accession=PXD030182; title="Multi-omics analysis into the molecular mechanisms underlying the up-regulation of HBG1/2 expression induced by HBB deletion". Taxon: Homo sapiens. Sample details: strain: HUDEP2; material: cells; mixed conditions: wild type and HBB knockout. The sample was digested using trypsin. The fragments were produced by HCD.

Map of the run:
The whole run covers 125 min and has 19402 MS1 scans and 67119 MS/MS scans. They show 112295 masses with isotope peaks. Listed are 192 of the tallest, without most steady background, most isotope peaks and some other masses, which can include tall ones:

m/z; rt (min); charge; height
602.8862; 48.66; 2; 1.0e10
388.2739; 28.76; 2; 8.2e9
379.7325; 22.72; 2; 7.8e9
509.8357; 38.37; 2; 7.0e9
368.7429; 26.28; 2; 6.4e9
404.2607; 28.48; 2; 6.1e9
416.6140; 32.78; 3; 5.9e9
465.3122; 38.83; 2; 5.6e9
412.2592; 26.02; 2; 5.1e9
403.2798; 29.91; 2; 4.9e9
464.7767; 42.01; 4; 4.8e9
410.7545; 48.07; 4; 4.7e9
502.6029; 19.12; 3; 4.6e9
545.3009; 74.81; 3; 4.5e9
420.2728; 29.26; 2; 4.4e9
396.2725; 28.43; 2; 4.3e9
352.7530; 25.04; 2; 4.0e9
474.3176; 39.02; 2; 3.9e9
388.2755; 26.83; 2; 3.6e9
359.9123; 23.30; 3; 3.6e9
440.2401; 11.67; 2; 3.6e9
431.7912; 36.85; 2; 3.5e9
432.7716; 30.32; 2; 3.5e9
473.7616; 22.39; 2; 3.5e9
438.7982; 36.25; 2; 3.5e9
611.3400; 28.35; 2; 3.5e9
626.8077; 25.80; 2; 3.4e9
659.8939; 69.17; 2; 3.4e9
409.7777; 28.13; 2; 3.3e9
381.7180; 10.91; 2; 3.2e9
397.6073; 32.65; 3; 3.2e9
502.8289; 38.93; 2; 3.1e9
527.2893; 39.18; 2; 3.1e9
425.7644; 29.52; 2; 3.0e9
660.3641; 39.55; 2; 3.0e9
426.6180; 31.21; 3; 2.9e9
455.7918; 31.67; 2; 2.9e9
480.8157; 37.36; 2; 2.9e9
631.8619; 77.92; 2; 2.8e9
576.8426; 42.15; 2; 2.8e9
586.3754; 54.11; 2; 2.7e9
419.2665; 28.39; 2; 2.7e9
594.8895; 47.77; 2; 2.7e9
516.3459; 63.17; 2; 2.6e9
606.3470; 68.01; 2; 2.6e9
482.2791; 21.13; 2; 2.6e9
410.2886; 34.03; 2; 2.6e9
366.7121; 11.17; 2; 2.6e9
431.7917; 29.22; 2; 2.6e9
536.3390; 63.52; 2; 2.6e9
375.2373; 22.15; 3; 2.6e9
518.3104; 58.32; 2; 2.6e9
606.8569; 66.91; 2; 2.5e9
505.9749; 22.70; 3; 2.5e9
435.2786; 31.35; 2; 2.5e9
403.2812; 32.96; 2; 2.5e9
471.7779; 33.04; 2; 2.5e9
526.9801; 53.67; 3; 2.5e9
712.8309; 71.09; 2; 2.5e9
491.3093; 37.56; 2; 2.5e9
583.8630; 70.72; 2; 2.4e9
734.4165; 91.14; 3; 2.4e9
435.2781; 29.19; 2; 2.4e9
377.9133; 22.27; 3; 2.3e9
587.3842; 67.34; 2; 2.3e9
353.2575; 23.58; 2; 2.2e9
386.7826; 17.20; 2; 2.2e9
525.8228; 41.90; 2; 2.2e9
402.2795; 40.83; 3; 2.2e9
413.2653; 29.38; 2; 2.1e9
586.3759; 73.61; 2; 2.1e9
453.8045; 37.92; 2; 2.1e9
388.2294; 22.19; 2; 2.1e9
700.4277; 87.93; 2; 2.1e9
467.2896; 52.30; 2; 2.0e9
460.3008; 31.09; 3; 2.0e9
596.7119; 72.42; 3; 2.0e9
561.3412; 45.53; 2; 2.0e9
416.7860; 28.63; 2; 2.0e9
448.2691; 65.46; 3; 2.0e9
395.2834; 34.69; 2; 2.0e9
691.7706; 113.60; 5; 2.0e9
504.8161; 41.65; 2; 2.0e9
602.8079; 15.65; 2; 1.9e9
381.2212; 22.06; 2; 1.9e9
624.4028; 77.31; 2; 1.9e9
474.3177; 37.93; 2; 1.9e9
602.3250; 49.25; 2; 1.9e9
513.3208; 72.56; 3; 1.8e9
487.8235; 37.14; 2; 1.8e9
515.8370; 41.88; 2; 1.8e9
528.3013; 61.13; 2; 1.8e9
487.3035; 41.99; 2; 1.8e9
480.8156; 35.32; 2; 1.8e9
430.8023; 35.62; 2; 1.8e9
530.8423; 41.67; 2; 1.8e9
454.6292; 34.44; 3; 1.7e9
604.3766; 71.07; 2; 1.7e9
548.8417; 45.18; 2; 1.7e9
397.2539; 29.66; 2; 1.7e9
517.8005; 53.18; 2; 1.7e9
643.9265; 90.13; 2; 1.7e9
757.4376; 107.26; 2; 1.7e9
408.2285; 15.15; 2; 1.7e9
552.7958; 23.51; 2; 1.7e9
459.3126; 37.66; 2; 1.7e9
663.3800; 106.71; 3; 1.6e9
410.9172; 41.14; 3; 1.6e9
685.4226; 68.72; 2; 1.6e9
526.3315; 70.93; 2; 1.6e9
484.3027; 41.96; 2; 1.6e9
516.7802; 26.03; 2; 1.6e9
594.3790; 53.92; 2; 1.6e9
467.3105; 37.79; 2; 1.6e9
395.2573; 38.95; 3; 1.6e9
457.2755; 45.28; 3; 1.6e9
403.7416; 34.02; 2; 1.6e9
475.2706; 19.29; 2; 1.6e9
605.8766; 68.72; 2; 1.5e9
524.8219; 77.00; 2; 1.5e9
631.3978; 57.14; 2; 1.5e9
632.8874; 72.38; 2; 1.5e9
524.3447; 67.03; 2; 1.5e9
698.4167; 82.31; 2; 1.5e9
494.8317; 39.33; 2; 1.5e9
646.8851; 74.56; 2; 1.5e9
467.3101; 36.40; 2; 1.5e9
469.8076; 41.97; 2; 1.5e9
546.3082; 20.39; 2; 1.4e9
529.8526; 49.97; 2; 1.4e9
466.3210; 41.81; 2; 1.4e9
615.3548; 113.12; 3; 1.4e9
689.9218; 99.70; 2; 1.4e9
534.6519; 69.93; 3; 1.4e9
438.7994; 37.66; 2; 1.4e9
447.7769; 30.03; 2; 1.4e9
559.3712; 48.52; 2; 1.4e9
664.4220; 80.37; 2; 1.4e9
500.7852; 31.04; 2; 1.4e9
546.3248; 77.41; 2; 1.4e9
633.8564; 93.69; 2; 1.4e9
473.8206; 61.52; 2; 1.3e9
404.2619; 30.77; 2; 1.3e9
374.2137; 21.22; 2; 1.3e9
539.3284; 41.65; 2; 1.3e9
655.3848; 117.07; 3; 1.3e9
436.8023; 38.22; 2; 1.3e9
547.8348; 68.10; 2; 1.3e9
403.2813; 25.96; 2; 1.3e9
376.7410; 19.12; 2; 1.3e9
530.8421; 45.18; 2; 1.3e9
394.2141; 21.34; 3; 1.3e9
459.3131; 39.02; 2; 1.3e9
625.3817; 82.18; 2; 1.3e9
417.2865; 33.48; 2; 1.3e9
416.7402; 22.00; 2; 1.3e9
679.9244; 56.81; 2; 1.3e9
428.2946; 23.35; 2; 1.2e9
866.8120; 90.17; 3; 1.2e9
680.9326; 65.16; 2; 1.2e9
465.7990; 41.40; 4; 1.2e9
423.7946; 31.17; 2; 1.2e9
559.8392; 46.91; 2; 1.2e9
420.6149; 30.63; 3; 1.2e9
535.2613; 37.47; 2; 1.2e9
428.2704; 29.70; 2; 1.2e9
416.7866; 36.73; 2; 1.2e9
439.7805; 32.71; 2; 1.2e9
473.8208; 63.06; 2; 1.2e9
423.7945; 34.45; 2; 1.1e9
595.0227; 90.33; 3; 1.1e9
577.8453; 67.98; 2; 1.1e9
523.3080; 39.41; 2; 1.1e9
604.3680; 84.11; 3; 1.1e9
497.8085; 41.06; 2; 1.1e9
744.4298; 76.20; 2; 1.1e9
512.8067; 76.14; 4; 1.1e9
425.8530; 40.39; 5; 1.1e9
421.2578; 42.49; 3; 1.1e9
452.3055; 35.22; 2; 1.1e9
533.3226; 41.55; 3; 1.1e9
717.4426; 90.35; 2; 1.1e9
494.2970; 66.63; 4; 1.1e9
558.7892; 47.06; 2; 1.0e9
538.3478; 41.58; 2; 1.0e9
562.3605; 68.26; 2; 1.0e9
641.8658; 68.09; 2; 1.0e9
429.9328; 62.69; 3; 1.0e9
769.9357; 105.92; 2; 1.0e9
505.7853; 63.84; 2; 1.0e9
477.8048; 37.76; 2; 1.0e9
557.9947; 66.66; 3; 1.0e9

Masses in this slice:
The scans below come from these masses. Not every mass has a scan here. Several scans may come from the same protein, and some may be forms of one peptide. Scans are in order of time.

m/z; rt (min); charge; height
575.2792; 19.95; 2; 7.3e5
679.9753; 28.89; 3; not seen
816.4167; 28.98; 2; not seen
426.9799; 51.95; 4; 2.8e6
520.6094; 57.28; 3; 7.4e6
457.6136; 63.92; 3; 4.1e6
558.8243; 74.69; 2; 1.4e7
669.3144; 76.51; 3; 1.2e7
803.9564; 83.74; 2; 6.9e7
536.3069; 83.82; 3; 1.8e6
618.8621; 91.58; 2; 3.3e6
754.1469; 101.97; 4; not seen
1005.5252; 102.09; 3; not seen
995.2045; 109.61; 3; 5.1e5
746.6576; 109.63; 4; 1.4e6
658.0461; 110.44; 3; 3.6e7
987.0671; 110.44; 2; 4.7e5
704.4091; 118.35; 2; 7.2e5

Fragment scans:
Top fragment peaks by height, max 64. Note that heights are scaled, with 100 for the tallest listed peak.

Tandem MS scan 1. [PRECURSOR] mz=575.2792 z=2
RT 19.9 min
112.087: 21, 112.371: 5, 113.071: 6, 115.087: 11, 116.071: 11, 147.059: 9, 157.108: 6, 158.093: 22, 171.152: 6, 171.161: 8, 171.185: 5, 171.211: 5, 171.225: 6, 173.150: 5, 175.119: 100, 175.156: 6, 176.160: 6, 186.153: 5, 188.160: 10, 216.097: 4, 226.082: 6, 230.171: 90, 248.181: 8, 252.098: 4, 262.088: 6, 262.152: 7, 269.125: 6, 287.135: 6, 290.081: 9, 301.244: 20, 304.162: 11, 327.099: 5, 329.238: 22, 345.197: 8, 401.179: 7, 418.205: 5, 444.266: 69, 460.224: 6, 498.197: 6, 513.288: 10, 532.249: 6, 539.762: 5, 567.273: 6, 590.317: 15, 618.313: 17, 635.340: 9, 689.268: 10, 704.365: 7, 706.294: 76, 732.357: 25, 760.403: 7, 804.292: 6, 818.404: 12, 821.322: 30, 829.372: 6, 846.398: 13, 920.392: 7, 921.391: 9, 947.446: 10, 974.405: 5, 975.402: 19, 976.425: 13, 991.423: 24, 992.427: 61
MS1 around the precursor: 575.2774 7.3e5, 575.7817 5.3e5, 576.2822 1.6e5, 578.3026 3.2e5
Match: [+229.1629]-VDC[+71.0371]NNER (prob. 90%)
Protein: Fragile X messenger ribonucleoprotein 1 (FMR1, Q06787)
Interpreted peaks: imm(R-NH3) = 112.087 | y1-H2O+ = 157.108 | y1-NH3+ = 158.093 | y1+ = 175.119 | intact tag = 230.171 | internal-DC[+71.0371]-CO = 262.088 | y2-NH3+ = 287.135 | internal-DC[+71.0371] = 290.081 | a1+ = 301.244 | y2+ = 304.162 | b1+ = 329.238 | y3-NH3+ = 401.179 | y3+ = 418.205 | b2+ = 444.266 | y4+ = 532.249 | a3+ = 590.317 | b3+ = 618.313 | y5-NH3+ = 689.268 | a4+ = 704.365 | y5+ = 706.294 | b4+ = 732.357 | y6-NH3+ = 804.292 | a5+ = 818.404 | y6+ = 821.322 | b5-NH3+ = 829.372 | b5+ = 846.398

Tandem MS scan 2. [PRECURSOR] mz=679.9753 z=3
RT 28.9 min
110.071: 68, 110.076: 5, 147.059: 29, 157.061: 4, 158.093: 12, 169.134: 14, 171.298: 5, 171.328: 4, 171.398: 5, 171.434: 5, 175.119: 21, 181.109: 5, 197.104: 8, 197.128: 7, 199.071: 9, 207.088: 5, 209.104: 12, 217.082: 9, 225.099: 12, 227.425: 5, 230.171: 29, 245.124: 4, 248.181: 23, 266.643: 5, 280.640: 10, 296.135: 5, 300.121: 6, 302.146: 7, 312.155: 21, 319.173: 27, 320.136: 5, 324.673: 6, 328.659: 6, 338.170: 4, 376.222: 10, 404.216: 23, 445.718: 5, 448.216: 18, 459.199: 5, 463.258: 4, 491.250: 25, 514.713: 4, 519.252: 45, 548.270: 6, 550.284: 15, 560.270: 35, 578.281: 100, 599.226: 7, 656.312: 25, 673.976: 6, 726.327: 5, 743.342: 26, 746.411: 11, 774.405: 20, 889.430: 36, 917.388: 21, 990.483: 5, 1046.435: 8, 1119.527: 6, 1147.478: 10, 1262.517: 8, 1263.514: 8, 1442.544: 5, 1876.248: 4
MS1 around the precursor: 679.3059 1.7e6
Match: [+229.1629]-C[+71.0371]SSPVDTEC[+71.0371]SHAEGSR at M+2 (prob. 90%)
Protein: Serine/threonine-protein phosphatase 6 regulatory subunit 2 (PPP6R2, O75170)
Interpreted peaks: imm(H) = 110.071 | y1-NH3+ = 158.093 | internal-PV-CO = 169.134 | y1+ = 175.119 | internal-HA-CO = 181.109 | internal-SH-CO = 197.104 | internal-PV = 197.128 | internal-DT-H2O = 199.071 | internal-SH-H2O = 207.088 | internal-HA = 209.104 | internal-DT = 217.082 | internal-SH = 225.099 | intact tag = 230.171 | y2-NH3+ = 245.124 | internal-SHA = 296.135 | y3-NH3+ = 302.146 | internal-PVD = 312.155 | y3+ = 319.173 | y6++ = 328.659 | a1+ = 376.222 | b1+ = 404.216 | y4+ = 448.216 | y8++ = 459.199 | a2+ = 463.258 | b2+ = 491.250 | y9-H2O++ = 514.713 | y5+ = 519.252 | a3+ = 550.284 | b3-H2O+ = 560.270 | b3+ = 578.281 | y6+ = 656.312 | y7+ = 743.342 | a5+ = 746.411 | b5+ = 774.405 | b6+ = 889.430 | y8+ = 917.388 | b7+ = 990.483 | y9+ = 1046.435 | b8+ = 1119.527 | y10+ = 1147.478 | y11+ = 1262.517 | y11+ iso1 = 1263.514

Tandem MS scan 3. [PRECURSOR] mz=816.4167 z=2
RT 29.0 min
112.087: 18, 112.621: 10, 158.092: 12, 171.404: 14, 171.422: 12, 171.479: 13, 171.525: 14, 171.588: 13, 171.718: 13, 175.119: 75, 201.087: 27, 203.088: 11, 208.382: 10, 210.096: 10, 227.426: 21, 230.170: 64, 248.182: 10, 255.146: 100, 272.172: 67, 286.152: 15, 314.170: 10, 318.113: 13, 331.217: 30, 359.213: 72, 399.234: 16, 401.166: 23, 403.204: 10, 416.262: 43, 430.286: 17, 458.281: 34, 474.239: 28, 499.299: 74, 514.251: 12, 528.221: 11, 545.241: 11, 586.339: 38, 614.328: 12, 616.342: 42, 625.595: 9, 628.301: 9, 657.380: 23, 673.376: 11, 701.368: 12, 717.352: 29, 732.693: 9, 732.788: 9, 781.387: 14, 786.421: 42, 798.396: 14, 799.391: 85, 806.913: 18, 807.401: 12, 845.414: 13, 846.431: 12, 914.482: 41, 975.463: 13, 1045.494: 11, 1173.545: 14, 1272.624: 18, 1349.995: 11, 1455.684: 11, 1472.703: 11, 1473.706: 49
Match: [TMT6plex]-EVQAEQPSSSSPR at M+1 (prob. 99%)
Protein: RNA-binding motif protein, X-linked 2 (RBMX2, Q9Y388)
Interpreted peaks: imm(R-NH3) = 112.087 | y1-NH3+ = 158.092 | y1+ = 175.119 | internal-AE = 201.087 | intact tag = 230.170 | y2-NH3+ = 255.146 | y2+ = 272.172 | a1+ = 331.217 | b1+ = 359.213 | a2+ = 430.286 | b2+ = 458.281 | y10-H2O++ = 514.251 | b3+ = 586.339 | y12-NH3++ = 628.301 | b4+ = 657.380 | y7+ = 717.352 | b5+ = 786.421 | precursor-H2O++ = 806.913 | precursor-NH3++ = 807.401 | y8+ = 845.414 | b6+ = 914.482 | y10+ = 1045.494 | y11+ = 1173.545 | b10+ = 1272.624

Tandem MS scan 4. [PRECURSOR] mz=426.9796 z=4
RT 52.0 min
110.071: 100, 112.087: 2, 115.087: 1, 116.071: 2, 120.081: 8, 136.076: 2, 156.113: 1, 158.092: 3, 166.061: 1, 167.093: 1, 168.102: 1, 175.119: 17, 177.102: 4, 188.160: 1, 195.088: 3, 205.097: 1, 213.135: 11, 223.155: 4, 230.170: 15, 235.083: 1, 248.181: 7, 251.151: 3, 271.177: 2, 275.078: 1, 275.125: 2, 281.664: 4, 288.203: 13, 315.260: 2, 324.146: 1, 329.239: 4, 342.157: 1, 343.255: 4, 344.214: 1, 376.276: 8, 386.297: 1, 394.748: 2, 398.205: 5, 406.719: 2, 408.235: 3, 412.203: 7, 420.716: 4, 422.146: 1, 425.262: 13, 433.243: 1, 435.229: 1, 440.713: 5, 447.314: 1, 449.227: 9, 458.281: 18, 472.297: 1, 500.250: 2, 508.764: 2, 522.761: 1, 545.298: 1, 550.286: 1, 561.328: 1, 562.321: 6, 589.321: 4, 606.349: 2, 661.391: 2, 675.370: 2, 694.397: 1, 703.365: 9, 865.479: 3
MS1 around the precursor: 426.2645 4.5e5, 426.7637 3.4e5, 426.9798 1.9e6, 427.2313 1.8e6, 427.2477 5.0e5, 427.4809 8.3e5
Match: [TMT6plex]-LDMNHGFVHHIR (prob. 99%)
Protein: UPF0561 protein C2orf68 (C2orf68, Q2NKX9)
Interpreted peaks: imm(H) = 110.071 | imm(R-NH3) = 112.087 | imm(F) = 120.081 | y1-NH3+ = 158.092 | internal-HG-CO = 167.093 | y1+ = 175.119 | internal-GF-CO = 177.102 | internal-HG = 195.088 | internal-GF = 205.097 | y3++ = 213.135 | internal-HI-CO = 223.155 | intact tag = 230.170 | internal-HI = 251.151 | y2-NH3+ = 271.177 | internal-HH = 275.125 | y4++ = 281.664 | y2+ = 288.203 | a1+ = 315.260 | internal-HGF = 342.157 | b1+ = 343.255 | y3-NH3+ = 408.235 | b5-NH3++ = 412.203 | b5++ = 420.716 | y3+ = 425.262 | y7++ = 433.243 | b6-NH3++ = 440.713 | b6++ = 449.227 | b2+ = 458.281 | b7++ = 522.761 | y4-NH3+ = 545.298 | y9-NH3++ = 550.286 | a3+ = 561.328 | y4+ = 562.321 | b3+ = 589.321 | y5+ = 661.391 | a4+ = 675.370 | b4+ = 703.365 | y7+ = 865.479

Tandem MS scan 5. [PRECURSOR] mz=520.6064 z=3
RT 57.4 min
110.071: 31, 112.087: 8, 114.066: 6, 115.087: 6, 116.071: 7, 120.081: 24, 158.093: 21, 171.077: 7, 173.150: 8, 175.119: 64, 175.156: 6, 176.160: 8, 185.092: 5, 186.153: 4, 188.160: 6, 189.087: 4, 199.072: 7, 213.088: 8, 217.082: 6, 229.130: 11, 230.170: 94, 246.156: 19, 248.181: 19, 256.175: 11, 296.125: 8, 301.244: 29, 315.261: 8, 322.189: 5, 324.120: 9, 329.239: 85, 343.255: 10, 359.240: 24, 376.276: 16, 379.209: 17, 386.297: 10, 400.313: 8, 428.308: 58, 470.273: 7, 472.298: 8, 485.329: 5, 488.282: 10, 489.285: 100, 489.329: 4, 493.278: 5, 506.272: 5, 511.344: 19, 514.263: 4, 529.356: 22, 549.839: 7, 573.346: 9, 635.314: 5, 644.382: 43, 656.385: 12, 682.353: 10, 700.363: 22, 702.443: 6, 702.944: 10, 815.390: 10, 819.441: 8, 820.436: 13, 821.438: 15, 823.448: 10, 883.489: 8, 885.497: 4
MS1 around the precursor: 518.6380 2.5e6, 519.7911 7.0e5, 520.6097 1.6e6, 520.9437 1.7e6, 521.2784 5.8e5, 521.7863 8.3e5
Match: unassigned

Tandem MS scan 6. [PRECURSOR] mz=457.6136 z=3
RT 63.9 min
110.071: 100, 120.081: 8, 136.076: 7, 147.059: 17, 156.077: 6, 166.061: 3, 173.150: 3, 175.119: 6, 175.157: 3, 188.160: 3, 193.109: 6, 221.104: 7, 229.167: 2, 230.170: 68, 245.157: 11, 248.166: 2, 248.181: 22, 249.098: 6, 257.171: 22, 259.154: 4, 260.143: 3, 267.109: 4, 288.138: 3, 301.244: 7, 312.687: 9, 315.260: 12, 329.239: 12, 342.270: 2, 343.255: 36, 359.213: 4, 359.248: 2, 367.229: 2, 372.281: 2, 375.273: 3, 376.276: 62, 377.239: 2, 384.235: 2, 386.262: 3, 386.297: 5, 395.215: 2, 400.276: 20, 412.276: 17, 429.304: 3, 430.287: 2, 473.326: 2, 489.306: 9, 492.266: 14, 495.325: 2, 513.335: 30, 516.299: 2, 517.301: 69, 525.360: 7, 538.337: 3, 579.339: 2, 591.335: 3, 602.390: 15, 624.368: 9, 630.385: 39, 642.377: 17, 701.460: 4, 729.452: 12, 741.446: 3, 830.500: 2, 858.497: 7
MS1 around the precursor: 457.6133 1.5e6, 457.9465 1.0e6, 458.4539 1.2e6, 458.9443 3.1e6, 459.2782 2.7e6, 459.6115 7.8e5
Match: [+229.1629]-IC[+71.0371]LVEHK[+229.1629] (prob. 90%)
Protein: E3 ubiquitin/ISG15 ligase TRIM25 (TRIM25, Q14258)
Interpreted peaks: imm(H) = 110.071 | intact tag = 230.170 | internal-EH-H2O = 249.098 | y2++ = 257.171 | internal-C[+71.0371]L-CO = 260.143 | internal-EH = 267.109 | internal-C[+71.0371]L = 288.138 | y3-H2O++ = 312.687 | a1+ = 315.260 | b1+ = 343.255 | y1-NH3+ = 359.248 | y1+ = 376.276 | a2+ = 489.306 | y2-H2O+ = 495.325 | y2+ = 513.335 | b2+ = 517.301 | a3+ = 602.390 | y3-H2O+ = 624.368 | b3+ = 630.385 | y3+ = 642.377 | a4+ = 701.460 | b4+ = 729.452 | y4+ = 741.446 | a5+ = 830.500 | b5+ = 858.497

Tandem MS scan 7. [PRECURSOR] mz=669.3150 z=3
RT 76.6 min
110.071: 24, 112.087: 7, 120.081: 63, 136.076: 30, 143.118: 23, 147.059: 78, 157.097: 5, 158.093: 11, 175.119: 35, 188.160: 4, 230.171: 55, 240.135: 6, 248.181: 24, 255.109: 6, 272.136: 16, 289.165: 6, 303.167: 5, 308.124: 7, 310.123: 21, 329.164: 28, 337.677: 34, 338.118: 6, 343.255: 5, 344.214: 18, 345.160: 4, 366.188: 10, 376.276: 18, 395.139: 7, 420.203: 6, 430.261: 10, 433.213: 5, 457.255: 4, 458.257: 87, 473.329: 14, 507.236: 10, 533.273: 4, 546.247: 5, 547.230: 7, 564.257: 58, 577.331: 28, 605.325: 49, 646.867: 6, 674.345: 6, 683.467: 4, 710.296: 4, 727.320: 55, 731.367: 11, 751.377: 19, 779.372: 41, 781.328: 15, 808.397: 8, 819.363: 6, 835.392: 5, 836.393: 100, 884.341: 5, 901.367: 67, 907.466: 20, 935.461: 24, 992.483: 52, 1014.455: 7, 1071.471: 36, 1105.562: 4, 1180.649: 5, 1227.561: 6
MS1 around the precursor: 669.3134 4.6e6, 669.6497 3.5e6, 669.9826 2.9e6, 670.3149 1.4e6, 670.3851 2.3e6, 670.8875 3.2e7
Match: [+229.1629]-NNFC[+71.0371]GVGIC[+71.0371]YGSMNR (prob. 90%)
Protein: E3 ubiquitin/ISG15 ligase TRIM25 (TRIM25, Q14258)
Interpreted peaks: imm(R-NH3) = 112.087 | imm(F) = 120.081 | imm(Y) = 136.076 | internal-GV = 157.097 | y1-NH3+ = 158.093 | y1+ = 175.119 | intact tag = 230.171 | y2-NH3+ = 272.136 | y2+ = 289.165 | internal-YGS = 308.124 | internal-C[+71.0371]Y-CO = 310.123 | internal-C[+71.0371]Y = 338.118 | b1+ = 344.214 | internal-GIC[+71.0371] = 345.160 | internal-C[+71.0371]YG = 395.139 | y3+ = 420.203 | a2+ = 430.261 | b2+ = 458.257 | y4+ = 507.236 | y5-H2O+ = 546.247 | y5-NH3+ = 547.230 | y5+ = 564.257 | a3+ = 577.331 | b3+ = 605.325 | y6-NH3+ = 710.296 | y6+ = 727.320 | a4+ = 751.377 | b4+ = 779.372 | a5+ = 808.397 | b5-NH3+ = 819.363 | b5+ = 836.393 | y7-NH3+ = 884.341 | y7+ = 901.367 | a6+ = 907.466 | b6+ = 935.461 | b7+ = 992.483 | y8+ = 1014.455 | y9+ = 1071.471 | b8+ = 1105.562 | y11+ = 1227.561

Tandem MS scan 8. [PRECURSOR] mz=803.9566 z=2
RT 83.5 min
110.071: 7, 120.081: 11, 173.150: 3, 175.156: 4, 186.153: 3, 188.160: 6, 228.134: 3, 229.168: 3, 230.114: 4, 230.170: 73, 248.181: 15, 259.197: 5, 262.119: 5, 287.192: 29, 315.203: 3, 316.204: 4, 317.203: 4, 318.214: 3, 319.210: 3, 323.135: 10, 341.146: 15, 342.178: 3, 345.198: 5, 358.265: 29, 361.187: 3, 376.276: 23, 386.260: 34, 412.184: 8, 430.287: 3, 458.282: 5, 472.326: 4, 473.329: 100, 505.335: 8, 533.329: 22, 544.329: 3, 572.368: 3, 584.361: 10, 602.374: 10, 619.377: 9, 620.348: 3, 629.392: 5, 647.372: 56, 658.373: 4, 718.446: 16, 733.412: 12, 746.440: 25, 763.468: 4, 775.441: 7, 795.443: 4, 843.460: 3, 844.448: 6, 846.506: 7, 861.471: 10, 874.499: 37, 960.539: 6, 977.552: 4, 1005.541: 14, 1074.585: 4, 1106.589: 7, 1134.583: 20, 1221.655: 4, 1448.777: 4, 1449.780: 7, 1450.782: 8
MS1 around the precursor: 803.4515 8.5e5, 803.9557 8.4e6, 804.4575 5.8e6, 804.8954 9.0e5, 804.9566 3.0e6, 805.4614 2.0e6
Match: [TMT6plex]-GVFNVQMEPK[TMT6plex] (prob. 99%)
Protein: Eukaryotic translation initiation factor 2 subunit 1 (EIF2S1, P05198)
Interpreted peaks: imm(F) = 120.081 | internal-VQ = 228.134 | intact tag = 230.170 | a1+ = 259.197 | internal-FN = 262.119 | b1+ = 287.192 | internal-NVQ = 342.178 | a2+ = 358.265 | internal-VFN = 361.187 | y1+ = 376.276 | b2+ = 386.260 | y2+ = 473.329 | a3+ = 505.335 | b3+ = 533.329 | y3-H2O+ = 584.361 | y3+ = 602.374 | a4+ = 619.377 | b4+ = 647.372 | a5+ = 718.446 | y4+ = 733.412 | b5+ = 746.440 | precursor-NH3++ = 795.443 | y5-H2O+ = 843.460 | y5-NH3+ = 844.448 | a6+ = 846.506 | y5+ = 861.471 | b6+ = 874.499 | y6+ = 960.539 | a7+ = 977.552 | b7+ = 1005.541 | y7+ = 1074.585 | a8+ = 1106.589 | b8+ = 1134.583 | y8+ = 1221.655

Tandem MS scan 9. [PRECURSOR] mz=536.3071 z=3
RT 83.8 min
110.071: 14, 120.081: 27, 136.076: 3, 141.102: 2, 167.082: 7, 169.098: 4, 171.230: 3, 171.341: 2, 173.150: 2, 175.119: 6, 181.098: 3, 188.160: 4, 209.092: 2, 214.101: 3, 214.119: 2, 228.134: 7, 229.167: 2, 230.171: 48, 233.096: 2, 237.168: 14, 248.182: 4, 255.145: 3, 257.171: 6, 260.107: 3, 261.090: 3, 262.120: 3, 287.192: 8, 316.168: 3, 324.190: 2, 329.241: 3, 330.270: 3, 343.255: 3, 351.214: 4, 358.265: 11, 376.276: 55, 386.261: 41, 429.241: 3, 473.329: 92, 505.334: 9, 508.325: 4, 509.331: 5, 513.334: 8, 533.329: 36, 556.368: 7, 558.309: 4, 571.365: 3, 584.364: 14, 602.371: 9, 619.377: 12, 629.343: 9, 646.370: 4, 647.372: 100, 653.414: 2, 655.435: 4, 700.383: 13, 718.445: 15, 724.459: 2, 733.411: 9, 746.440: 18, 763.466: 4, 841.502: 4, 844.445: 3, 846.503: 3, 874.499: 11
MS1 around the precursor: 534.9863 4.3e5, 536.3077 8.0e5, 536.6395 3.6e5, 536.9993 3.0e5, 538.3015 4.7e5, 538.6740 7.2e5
Same neutral mass as scan 8, at another charge and at about the same time. The peaks in common include that scan's b3+, b4+, b5+, b6+, y1+, y2+, y3+ and y4+.
Match: [TMT6plex]-GVFNVQMEPK[TMT6plex] (prob. 99%)
Protein: Eukaryotic translation initiation factor 2 subunit 1 (EIF2S1, P05198)
Interpreted peaks: imm(F) = 120.081 | internal-NV = 214.119 | internal-VQ = 228.134 | intact tag = 230.171 | internal-ME-CO = 233.096 | y2++ = 237.168 | internal-QM = 260.107 | internal-ME = 261.090 | internal-FN = 262.120 | b1+ = 287.192 | a2+ = 358.265 | y1+ = 376.276 | b2+ = 386.261 | y2+ = 473.329 | a3+ = 505.334 | b3+ = 533.329 | y3-H2O+ = 584.364 | y3+ = 602.371 | a4+ = 619.377 | b4+ = 647.372 | a5+ = 718.445 | y4+ = 733.411 | b5+ = 746.440 | y5-NH3+ = 844.445 | a6+ = 846.503 | b6+ = 874.499

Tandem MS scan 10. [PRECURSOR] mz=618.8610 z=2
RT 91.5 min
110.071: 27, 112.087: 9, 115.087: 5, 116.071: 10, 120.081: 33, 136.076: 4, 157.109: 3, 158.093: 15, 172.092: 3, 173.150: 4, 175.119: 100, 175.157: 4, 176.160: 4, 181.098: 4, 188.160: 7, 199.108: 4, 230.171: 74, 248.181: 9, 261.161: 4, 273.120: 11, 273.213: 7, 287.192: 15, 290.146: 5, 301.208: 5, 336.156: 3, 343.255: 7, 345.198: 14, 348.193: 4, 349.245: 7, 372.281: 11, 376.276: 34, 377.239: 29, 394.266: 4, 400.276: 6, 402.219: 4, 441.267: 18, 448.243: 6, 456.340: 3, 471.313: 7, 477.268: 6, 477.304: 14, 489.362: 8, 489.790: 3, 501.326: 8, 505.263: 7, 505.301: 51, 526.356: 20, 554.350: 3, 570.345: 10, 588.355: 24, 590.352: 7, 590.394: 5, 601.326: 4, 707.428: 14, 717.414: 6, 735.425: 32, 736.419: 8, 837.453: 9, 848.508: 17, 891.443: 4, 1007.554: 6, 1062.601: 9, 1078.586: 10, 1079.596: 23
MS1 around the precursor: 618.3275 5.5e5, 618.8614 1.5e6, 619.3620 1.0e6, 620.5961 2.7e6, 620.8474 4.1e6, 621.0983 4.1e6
Match: [TMT6plex]-GITSFLVDR (prob. 99%)
Protein: Short/branched chain specific acyl-CoA dehydrogenase, mitochondrial (ACADSB, P45954)
Interpreted peaks: imm(R-NH3) = 112.087 | imm(F) = 120.081 | y1-H2O+ = 157.109 | y1-NH3+ = 158.093 | y1+ = 175.119 | intact tag = 230.171 | y2-NH3+ = 273.120 | b1+ = 287.192 | y2+ = 290.146 | internal-TSF = 336.156 | internal-SFL = 348.193 | a2+ = 372.281 | b2+ = 400.276 | b3+ = 501.326 | b4-H2O+ = 570.345 | b4+ = 588.355 | a5+ = 707.428 | b5-H2O+ = 717.414 | b5+ = 735.425 | y7+ = 837.453 | b6+ = 848.508 | b8+ = 1062.601

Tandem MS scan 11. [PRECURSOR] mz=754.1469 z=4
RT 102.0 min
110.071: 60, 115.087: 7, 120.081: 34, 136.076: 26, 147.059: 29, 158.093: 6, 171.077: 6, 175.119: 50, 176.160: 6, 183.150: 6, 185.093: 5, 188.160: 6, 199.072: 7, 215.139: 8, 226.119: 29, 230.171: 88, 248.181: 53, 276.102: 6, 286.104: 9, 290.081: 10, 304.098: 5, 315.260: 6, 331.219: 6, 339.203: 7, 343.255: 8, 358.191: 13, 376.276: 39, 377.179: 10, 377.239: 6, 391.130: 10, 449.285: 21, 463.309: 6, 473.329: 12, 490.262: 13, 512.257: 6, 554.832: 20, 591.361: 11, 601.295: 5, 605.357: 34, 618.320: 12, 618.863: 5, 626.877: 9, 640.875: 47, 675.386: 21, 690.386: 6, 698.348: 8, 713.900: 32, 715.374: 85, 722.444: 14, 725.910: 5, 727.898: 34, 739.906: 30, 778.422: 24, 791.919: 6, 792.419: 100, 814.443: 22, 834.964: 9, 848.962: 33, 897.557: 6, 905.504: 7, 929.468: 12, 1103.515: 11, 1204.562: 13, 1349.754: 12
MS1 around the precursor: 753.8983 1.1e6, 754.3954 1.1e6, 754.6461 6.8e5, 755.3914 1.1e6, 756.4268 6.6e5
Match: [+229.1629]-FK[+229.1629]YPNTAC[+71.0371]ELLTC[+71.0371]DVPQISDR (prob. 90%)
Protein: Serine/threonine-protein phosphatase 6 regulatory subunit 2 (PPP6R2, O75170)
Interpreted peaks: imm(F) = 120.081 | imm(Y) = 136.076 | y1-NH3+ = 158.093 | y1+ = 175.119 | internal-LT = 215.139 | internal-PQ = 226.119 | intact tag = 230.171 | internal-TC[+71.0371] = 276.102 | internal-C[+71.0371]D = 290.081 | internal-C[+71.0371]E = 304.098 | internal-PQI = 339.203 | y6++ = 358.191 | y3+ = 377.179 | b1+ = 377.239 | internal-TC[+71.0371]D = 391.130 | b3++ = 449.285 | y4+ = 490.262 | b5++ = 554.832 | y5-NH3+ = 601.295 | b6++ = 605.357 | y5+ = 618.320 | b7++ = 640.875 | y6-NH3+ = 698.348 | y6+ = 715.374 | b8++ = 727.898 | b9++ = 792.419 | y7+ = 814.443 | b10++ = 848.962 | b3+ = 897.557 | b11++ = 905.504 | y8+ = 929.468 | y9+ = 1103.515 | y10+ = 1204.562

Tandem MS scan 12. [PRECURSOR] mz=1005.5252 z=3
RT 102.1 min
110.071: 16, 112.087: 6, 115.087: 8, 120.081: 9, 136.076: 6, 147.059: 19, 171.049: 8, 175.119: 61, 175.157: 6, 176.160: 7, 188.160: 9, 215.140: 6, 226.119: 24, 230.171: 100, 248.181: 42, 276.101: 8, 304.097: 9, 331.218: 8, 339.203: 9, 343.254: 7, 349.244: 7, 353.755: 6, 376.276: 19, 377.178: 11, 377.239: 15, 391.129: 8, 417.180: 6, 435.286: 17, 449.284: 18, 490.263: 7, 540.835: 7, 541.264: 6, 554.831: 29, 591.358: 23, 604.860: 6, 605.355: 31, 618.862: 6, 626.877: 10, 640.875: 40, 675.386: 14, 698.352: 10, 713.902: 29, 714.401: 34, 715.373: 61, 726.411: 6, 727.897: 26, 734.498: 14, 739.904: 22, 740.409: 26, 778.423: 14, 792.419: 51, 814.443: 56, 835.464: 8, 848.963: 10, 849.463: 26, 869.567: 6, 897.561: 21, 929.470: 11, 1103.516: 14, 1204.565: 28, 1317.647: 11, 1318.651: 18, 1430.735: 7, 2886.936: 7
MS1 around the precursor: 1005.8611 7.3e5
Match: [+229.1629]-FK[+229.1629]YPNTAC[+71.0371]ELLTC[+71.0371]DVPQISDR at M+1 (prob. 90%)
Protein: Serine/threonine-protein phosphatase 6 regulatory subunit 2 (PPP6R2, O75170)
Interpreted peaks: imm(R-NH3) = 112.087 | imm(F) = 120.081 | imm(Y) = 136.076 | y1+ = 175.119 | internal-LT = 215.140 | internal-PQ = 226.119 | intact tag = 230.171 | internal-TC[+71.0371] = 276.101 | internal-C[+71.0371]E = 304.097 | internal-PQI = 339.203 | a1+ = 349.244 | y3+ = 377.178 | b1+ = 377.239 | internal-TC[+71.0371]D = 391.129 | internal-C[+71.0371]EL = 417.180 | b3++ = 449.284 | y4+ = 490.263 | internal-PQISD = 541.264 | b5++ = 554.831 | b6++ = 605.355 | b7++ = 640.875 | y6-NH3+ = 698.352 | y6+ = 715.373 | b8++ = 727.897 | b2+ = 734.498 | b9++ = 792.419 | y7+ = 814.443 | b10++ = 848.963 | b10++ iso1 = 849.463 | a3+ = 869.567 | b3+ = 897.561 | y8+ = 929.470 | y9+ = 1103.516 | y10+ = 1204.565 | y11+ = 1317.647 | y11+ iso1 = 1318.651 | y12+ = 1430.735

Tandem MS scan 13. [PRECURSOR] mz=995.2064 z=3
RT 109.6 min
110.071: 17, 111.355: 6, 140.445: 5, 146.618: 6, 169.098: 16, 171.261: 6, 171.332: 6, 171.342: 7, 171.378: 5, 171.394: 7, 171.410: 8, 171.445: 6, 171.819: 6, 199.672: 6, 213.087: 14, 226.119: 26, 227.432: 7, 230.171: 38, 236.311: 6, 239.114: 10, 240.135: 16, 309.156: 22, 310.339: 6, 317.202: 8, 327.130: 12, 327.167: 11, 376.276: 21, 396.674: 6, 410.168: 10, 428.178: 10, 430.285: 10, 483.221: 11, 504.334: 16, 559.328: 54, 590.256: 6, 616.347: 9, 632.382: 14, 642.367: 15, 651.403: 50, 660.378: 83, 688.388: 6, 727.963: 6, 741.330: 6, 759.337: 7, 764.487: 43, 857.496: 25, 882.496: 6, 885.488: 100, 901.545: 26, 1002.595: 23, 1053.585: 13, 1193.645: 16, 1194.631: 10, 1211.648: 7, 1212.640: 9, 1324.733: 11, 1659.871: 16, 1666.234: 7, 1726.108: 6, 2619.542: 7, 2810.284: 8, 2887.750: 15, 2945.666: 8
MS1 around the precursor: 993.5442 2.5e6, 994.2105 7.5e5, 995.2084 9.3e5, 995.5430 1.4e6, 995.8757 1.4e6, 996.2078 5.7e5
Match: [TMT6plex]-SLETPQPAASLPDNTMVTHLFQK[TMT6plex] (prob. 99%)
Protein: Serine/threonine-protein phosphatase 6 regulatory subunit 2 (PPP6R2, O75170)
Interpreted peaks: imm(H) = 110.071 | internal-PA = 169.098 | internal-PD = 213.087 | internal-PQ = 226.119 | intact tag = 230.171 | internal-TH = 239.114 | internal-PAA = 240.135 | internal-TPQ-H2O = 309.156 | b1+ = 317.202 | internal-PDN = 327.130 | internal-TPQ = 327.167 | y1+ = 376.276 | internal-PDNT = 428.178 | b2+ = 430.285 | y2+ = 504.334 | b3+ = 559.328 | a4+ = 632.382 | b4-H2O+ = 642.367 | y3+ = 651.403 | b4+ = 660.378 | y4+ = 764.487 | a6+ = 857.496 | b6+ = 885.488 | y5+ = 901.545 | y6+ = 1002.595 | b8+ = 1053.585 | b10-H2O+ = 1193.645 | b10-NH3+ = 1194.631 | b10+ = 1211.648 | b10+ iso1 = 1212.640 | b11+ = 1324.733 | y12+ = 1659.871

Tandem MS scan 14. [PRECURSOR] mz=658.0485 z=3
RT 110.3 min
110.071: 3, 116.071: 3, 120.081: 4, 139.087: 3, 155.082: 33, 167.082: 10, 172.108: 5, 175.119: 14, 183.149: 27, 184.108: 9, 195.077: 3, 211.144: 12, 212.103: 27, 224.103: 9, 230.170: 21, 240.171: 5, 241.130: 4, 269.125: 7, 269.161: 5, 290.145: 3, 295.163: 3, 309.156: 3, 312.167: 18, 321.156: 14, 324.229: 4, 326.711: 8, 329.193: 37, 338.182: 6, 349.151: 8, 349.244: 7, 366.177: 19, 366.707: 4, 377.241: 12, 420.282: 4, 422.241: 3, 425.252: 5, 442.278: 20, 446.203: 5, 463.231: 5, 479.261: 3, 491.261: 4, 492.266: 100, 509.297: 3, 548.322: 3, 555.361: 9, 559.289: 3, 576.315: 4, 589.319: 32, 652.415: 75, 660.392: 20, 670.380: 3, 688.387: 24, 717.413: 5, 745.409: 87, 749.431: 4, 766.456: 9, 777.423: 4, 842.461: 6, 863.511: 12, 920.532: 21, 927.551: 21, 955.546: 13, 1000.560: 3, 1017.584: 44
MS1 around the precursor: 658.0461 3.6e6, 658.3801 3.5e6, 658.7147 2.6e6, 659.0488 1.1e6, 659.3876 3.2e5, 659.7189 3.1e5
Match: [TMT6plex]-FDPVGPLPGPNPILPGR (prob. 99%)
Protein: F-box only protein 7 (FBXO7, Q9Y3I1)
Interpreted peaks: imm(F) = 120.081 | internal-GP = 155.082 | y1+ = 175.119 | internal-PL-CO = 183.149 | internal-PN-CO = 184.108 | internal-PL = 211.144 | internal-PN = 212.103 | intact tag = 230.170 | internal-GPN = 269.125 | internal-PNP = 309.156 | y3-NH3+ = 312.167 | internal-PIL = 324.229 | y6++ = 326.711 | y3+ = 329.193 | a1+ = 349.244 | internal-PGPN = 366.177 | b1+ = 377.241 | internal-PNPI = 422.241 | y4-NH3+ = 425.252 | y4+ = 442.278 | internal-PGPNP = 463.231 | b2+ = 492.266 | y10++ = 509.297 | y5+ = 555.361 | internal-PLPGPN = 576.315 | b3+ = 589.319 | y6+ = 652.415 | a4+ = 660.392 | b4-H2O+ = 670.380 | b4+ = 688.387 | a5+ = 717.413 | b5+ = 745.409 | y7-NH3+ = 749.431 | y7+ = 766.456 | b6+ = 842.461 | y8+ = 863.511 | y9+ = 920.532 | a7+ = 927.551 | b7+ = 955.546 | y10-NH3+ = 1000.560 | y10+ = 1017.584

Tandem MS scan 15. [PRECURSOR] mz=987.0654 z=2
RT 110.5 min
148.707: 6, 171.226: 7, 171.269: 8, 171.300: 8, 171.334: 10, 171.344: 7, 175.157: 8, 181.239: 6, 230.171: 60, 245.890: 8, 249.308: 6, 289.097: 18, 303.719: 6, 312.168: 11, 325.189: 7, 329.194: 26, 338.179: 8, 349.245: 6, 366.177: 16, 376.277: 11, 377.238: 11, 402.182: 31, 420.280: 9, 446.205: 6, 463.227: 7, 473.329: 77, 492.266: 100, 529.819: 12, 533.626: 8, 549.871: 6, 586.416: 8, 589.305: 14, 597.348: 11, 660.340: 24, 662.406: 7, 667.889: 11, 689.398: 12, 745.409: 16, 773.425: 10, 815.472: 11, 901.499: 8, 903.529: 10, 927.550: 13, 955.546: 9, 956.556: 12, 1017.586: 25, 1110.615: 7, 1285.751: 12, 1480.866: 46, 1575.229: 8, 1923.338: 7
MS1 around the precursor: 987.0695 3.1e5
Match: [TMT6plex]-FDPVGPLPGPNPILPGR at M+1 (prob. 80%) / another sequence or form (prob. 20%)
Protein: F-box only protein 7 (FBXO7, Q9Y3I1), if the peptide is right
Interpreted peaks: intact tag = 230.171 | y3-NH3+ = 312.168 | internal-NPI = 325.189 | y3+ = 329.194 | a1+ = 349.245 | internal-PGPN = 366.177 | b1+ = 377.238 | internal-PGPNP = 463.227 | b2+ = 492.266 | b5+ = 745.409 | a7+ = 927.550 | b7+ = 955.546 | b7+ iso1 = 956.556 | y10+ = 1017.586 | y15+ = 1480.866

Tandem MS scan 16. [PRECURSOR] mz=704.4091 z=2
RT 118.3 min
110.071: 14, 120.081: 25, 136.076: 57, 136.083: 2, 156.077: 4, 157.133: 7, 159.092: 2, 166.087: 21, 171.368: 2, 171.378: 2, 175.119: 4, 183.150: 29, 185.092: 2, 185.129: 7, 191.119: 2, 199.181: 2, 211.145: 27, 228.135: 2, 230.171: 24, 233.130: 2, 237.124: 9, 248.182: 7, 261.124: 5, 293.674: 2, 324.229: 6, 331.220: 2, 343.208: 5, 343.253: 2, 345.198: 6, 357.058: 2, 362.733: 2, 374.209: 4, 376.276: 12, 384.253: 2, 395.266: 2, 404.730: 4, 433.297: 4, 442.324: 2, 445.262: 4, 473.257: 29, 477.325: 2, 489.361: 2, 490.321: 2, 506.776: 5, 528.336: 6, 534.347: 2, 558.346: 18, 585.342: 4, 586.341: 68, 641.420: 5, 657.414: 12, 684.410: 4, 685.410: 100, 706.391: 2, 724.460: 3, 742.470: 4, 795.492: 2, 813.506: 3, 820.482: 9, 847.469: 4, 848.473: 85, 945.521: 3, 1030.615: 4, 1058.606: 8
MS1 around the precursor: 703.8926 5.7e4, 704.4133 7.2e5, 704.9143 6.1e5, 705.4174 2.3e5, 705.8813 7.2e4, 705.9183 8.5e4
Match: [TMT6plex]-DQLVYPLLAF (prob. 99%)
Protein: F-box only protein 7 (FBXO7, Q9Y3I1)
Interpreted peaks: imm(F) = 120.081 | imm(Y) = 136.076 | internal-LA-CO = 157.133 | y1+ = 166.087 | internal-PL-CO = 183.150 | internal-LA = 185.129 | internal-PL = 211.145 | intact tag = 230.171 | internal-YP-CO = 233.130 | y2+ = 237.124 | internal-YP = 261.124 | internal-PLL = 324.229 | b1+ = 345.198 | internal-YPL = 374.209 | internal-PLLA = 395.266 | a2+ = 445.262 | b2+ = 473.257 | a3+ = 558.346 | b3+ = 586.341 | a4+ = 657.414 | b4+ = 685.410 | a5+ = 820.482 | b5+ = 848.473 | b6+ = 945.521 | a7+ = 1030.615 | b7+ = 1058.606

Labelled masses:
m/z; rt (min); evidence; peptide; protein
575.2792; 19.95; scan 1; [+229.1629]-VDC[+71.0371]NNER; FMR1
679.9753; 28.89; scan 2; [+229.1629]-C[+71.0371]SSPVDTEC[+71.0371]SHAEGSR at M+2; PPP6R2
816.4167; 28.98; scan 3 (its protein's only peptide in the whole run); [TMT6plex]-EVQAEQPSSSSPR at M+1; RBMX2 (rests on one peptide)
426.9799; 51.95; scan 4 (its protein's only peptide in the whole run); [TMT6plex]-LDMNHGFVHHIR; C2orf68 (rests on one peptide)
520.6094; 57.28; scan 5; not assigned; -
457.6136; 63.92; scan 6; [+229.1629]-IC[+71.0371]LVEHK[+229.1629]; TRIM25
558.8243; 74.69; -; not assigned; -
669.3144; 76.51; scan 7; [+229.1629]-NNFC[+71.0371]GVGIC[+71.0371]YGSMNR; TRIM25
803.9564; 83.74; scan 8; [TMT6plex]-GVFNVQMEPK[TMT6plex]; EIF2S1
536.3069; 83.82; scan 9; [TMT6plex]-GVFNVQMEPK[TMT6plex]; EIF2S1
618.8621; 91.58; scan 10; [TMT6plex]-GITSFLVDR; ACADSB
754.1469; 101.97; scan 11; [+229.1629]-FK[+229.1629]YPNTAC[+71.0371]ELLTC[+71.0371]DVPQISDR; PPP6R2
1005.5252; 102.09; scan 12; [+229.1629]-FK[+229.1629]YPNTAC[+71.0371]ELLTC[+71.0371]DVPQISDR at M+1; PPP6R2
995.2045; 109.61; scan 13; [TMT6plex]-SLETPQPAASLPDNTMVTHLFQK[TMT6plex]; PPP6R2
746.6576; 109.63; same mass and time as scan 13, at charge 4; [TMT6plex]-SLETPQPAASLPDNTMVTHLFQK[TMT6plex]; PPP6R2
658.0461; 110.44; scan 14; [TMT6plex]-FDPVGPLPGPNPILPGR; FBXO7
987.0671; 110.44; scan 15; [TMT6plex]-FDPVGPLPGPNPILPGR at M+1 (uncertain); FBXO7, if the peptide is right
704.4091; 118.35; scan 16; [TMT6plex]-DQLVYPLLAF; FBXO7

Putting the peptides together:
- Scans 2, 11, 12 and 13: 3 peptides of Serine/threonine-protein phosphatase 6 regulatory subunit 2 (PPP6R2, O75170). These scans cover residues 75-95, 427-449 and 769-784 of its 966 residues.
- Scans 6 and 7: 2 peptides of E3 ubiquitin/ISG15 ligase TRIM25 (TRIM25, Q14258). These scans cover residues 178-184 and 521-535 of its 630 residues.
- Scans 14 and 16: 2 peptides of F-box only protein 7 (FBXO7, Q9Y3I1). These scans cover residues 310-319 and 482-498 of its 522 residues. Scan 15 may belong here too.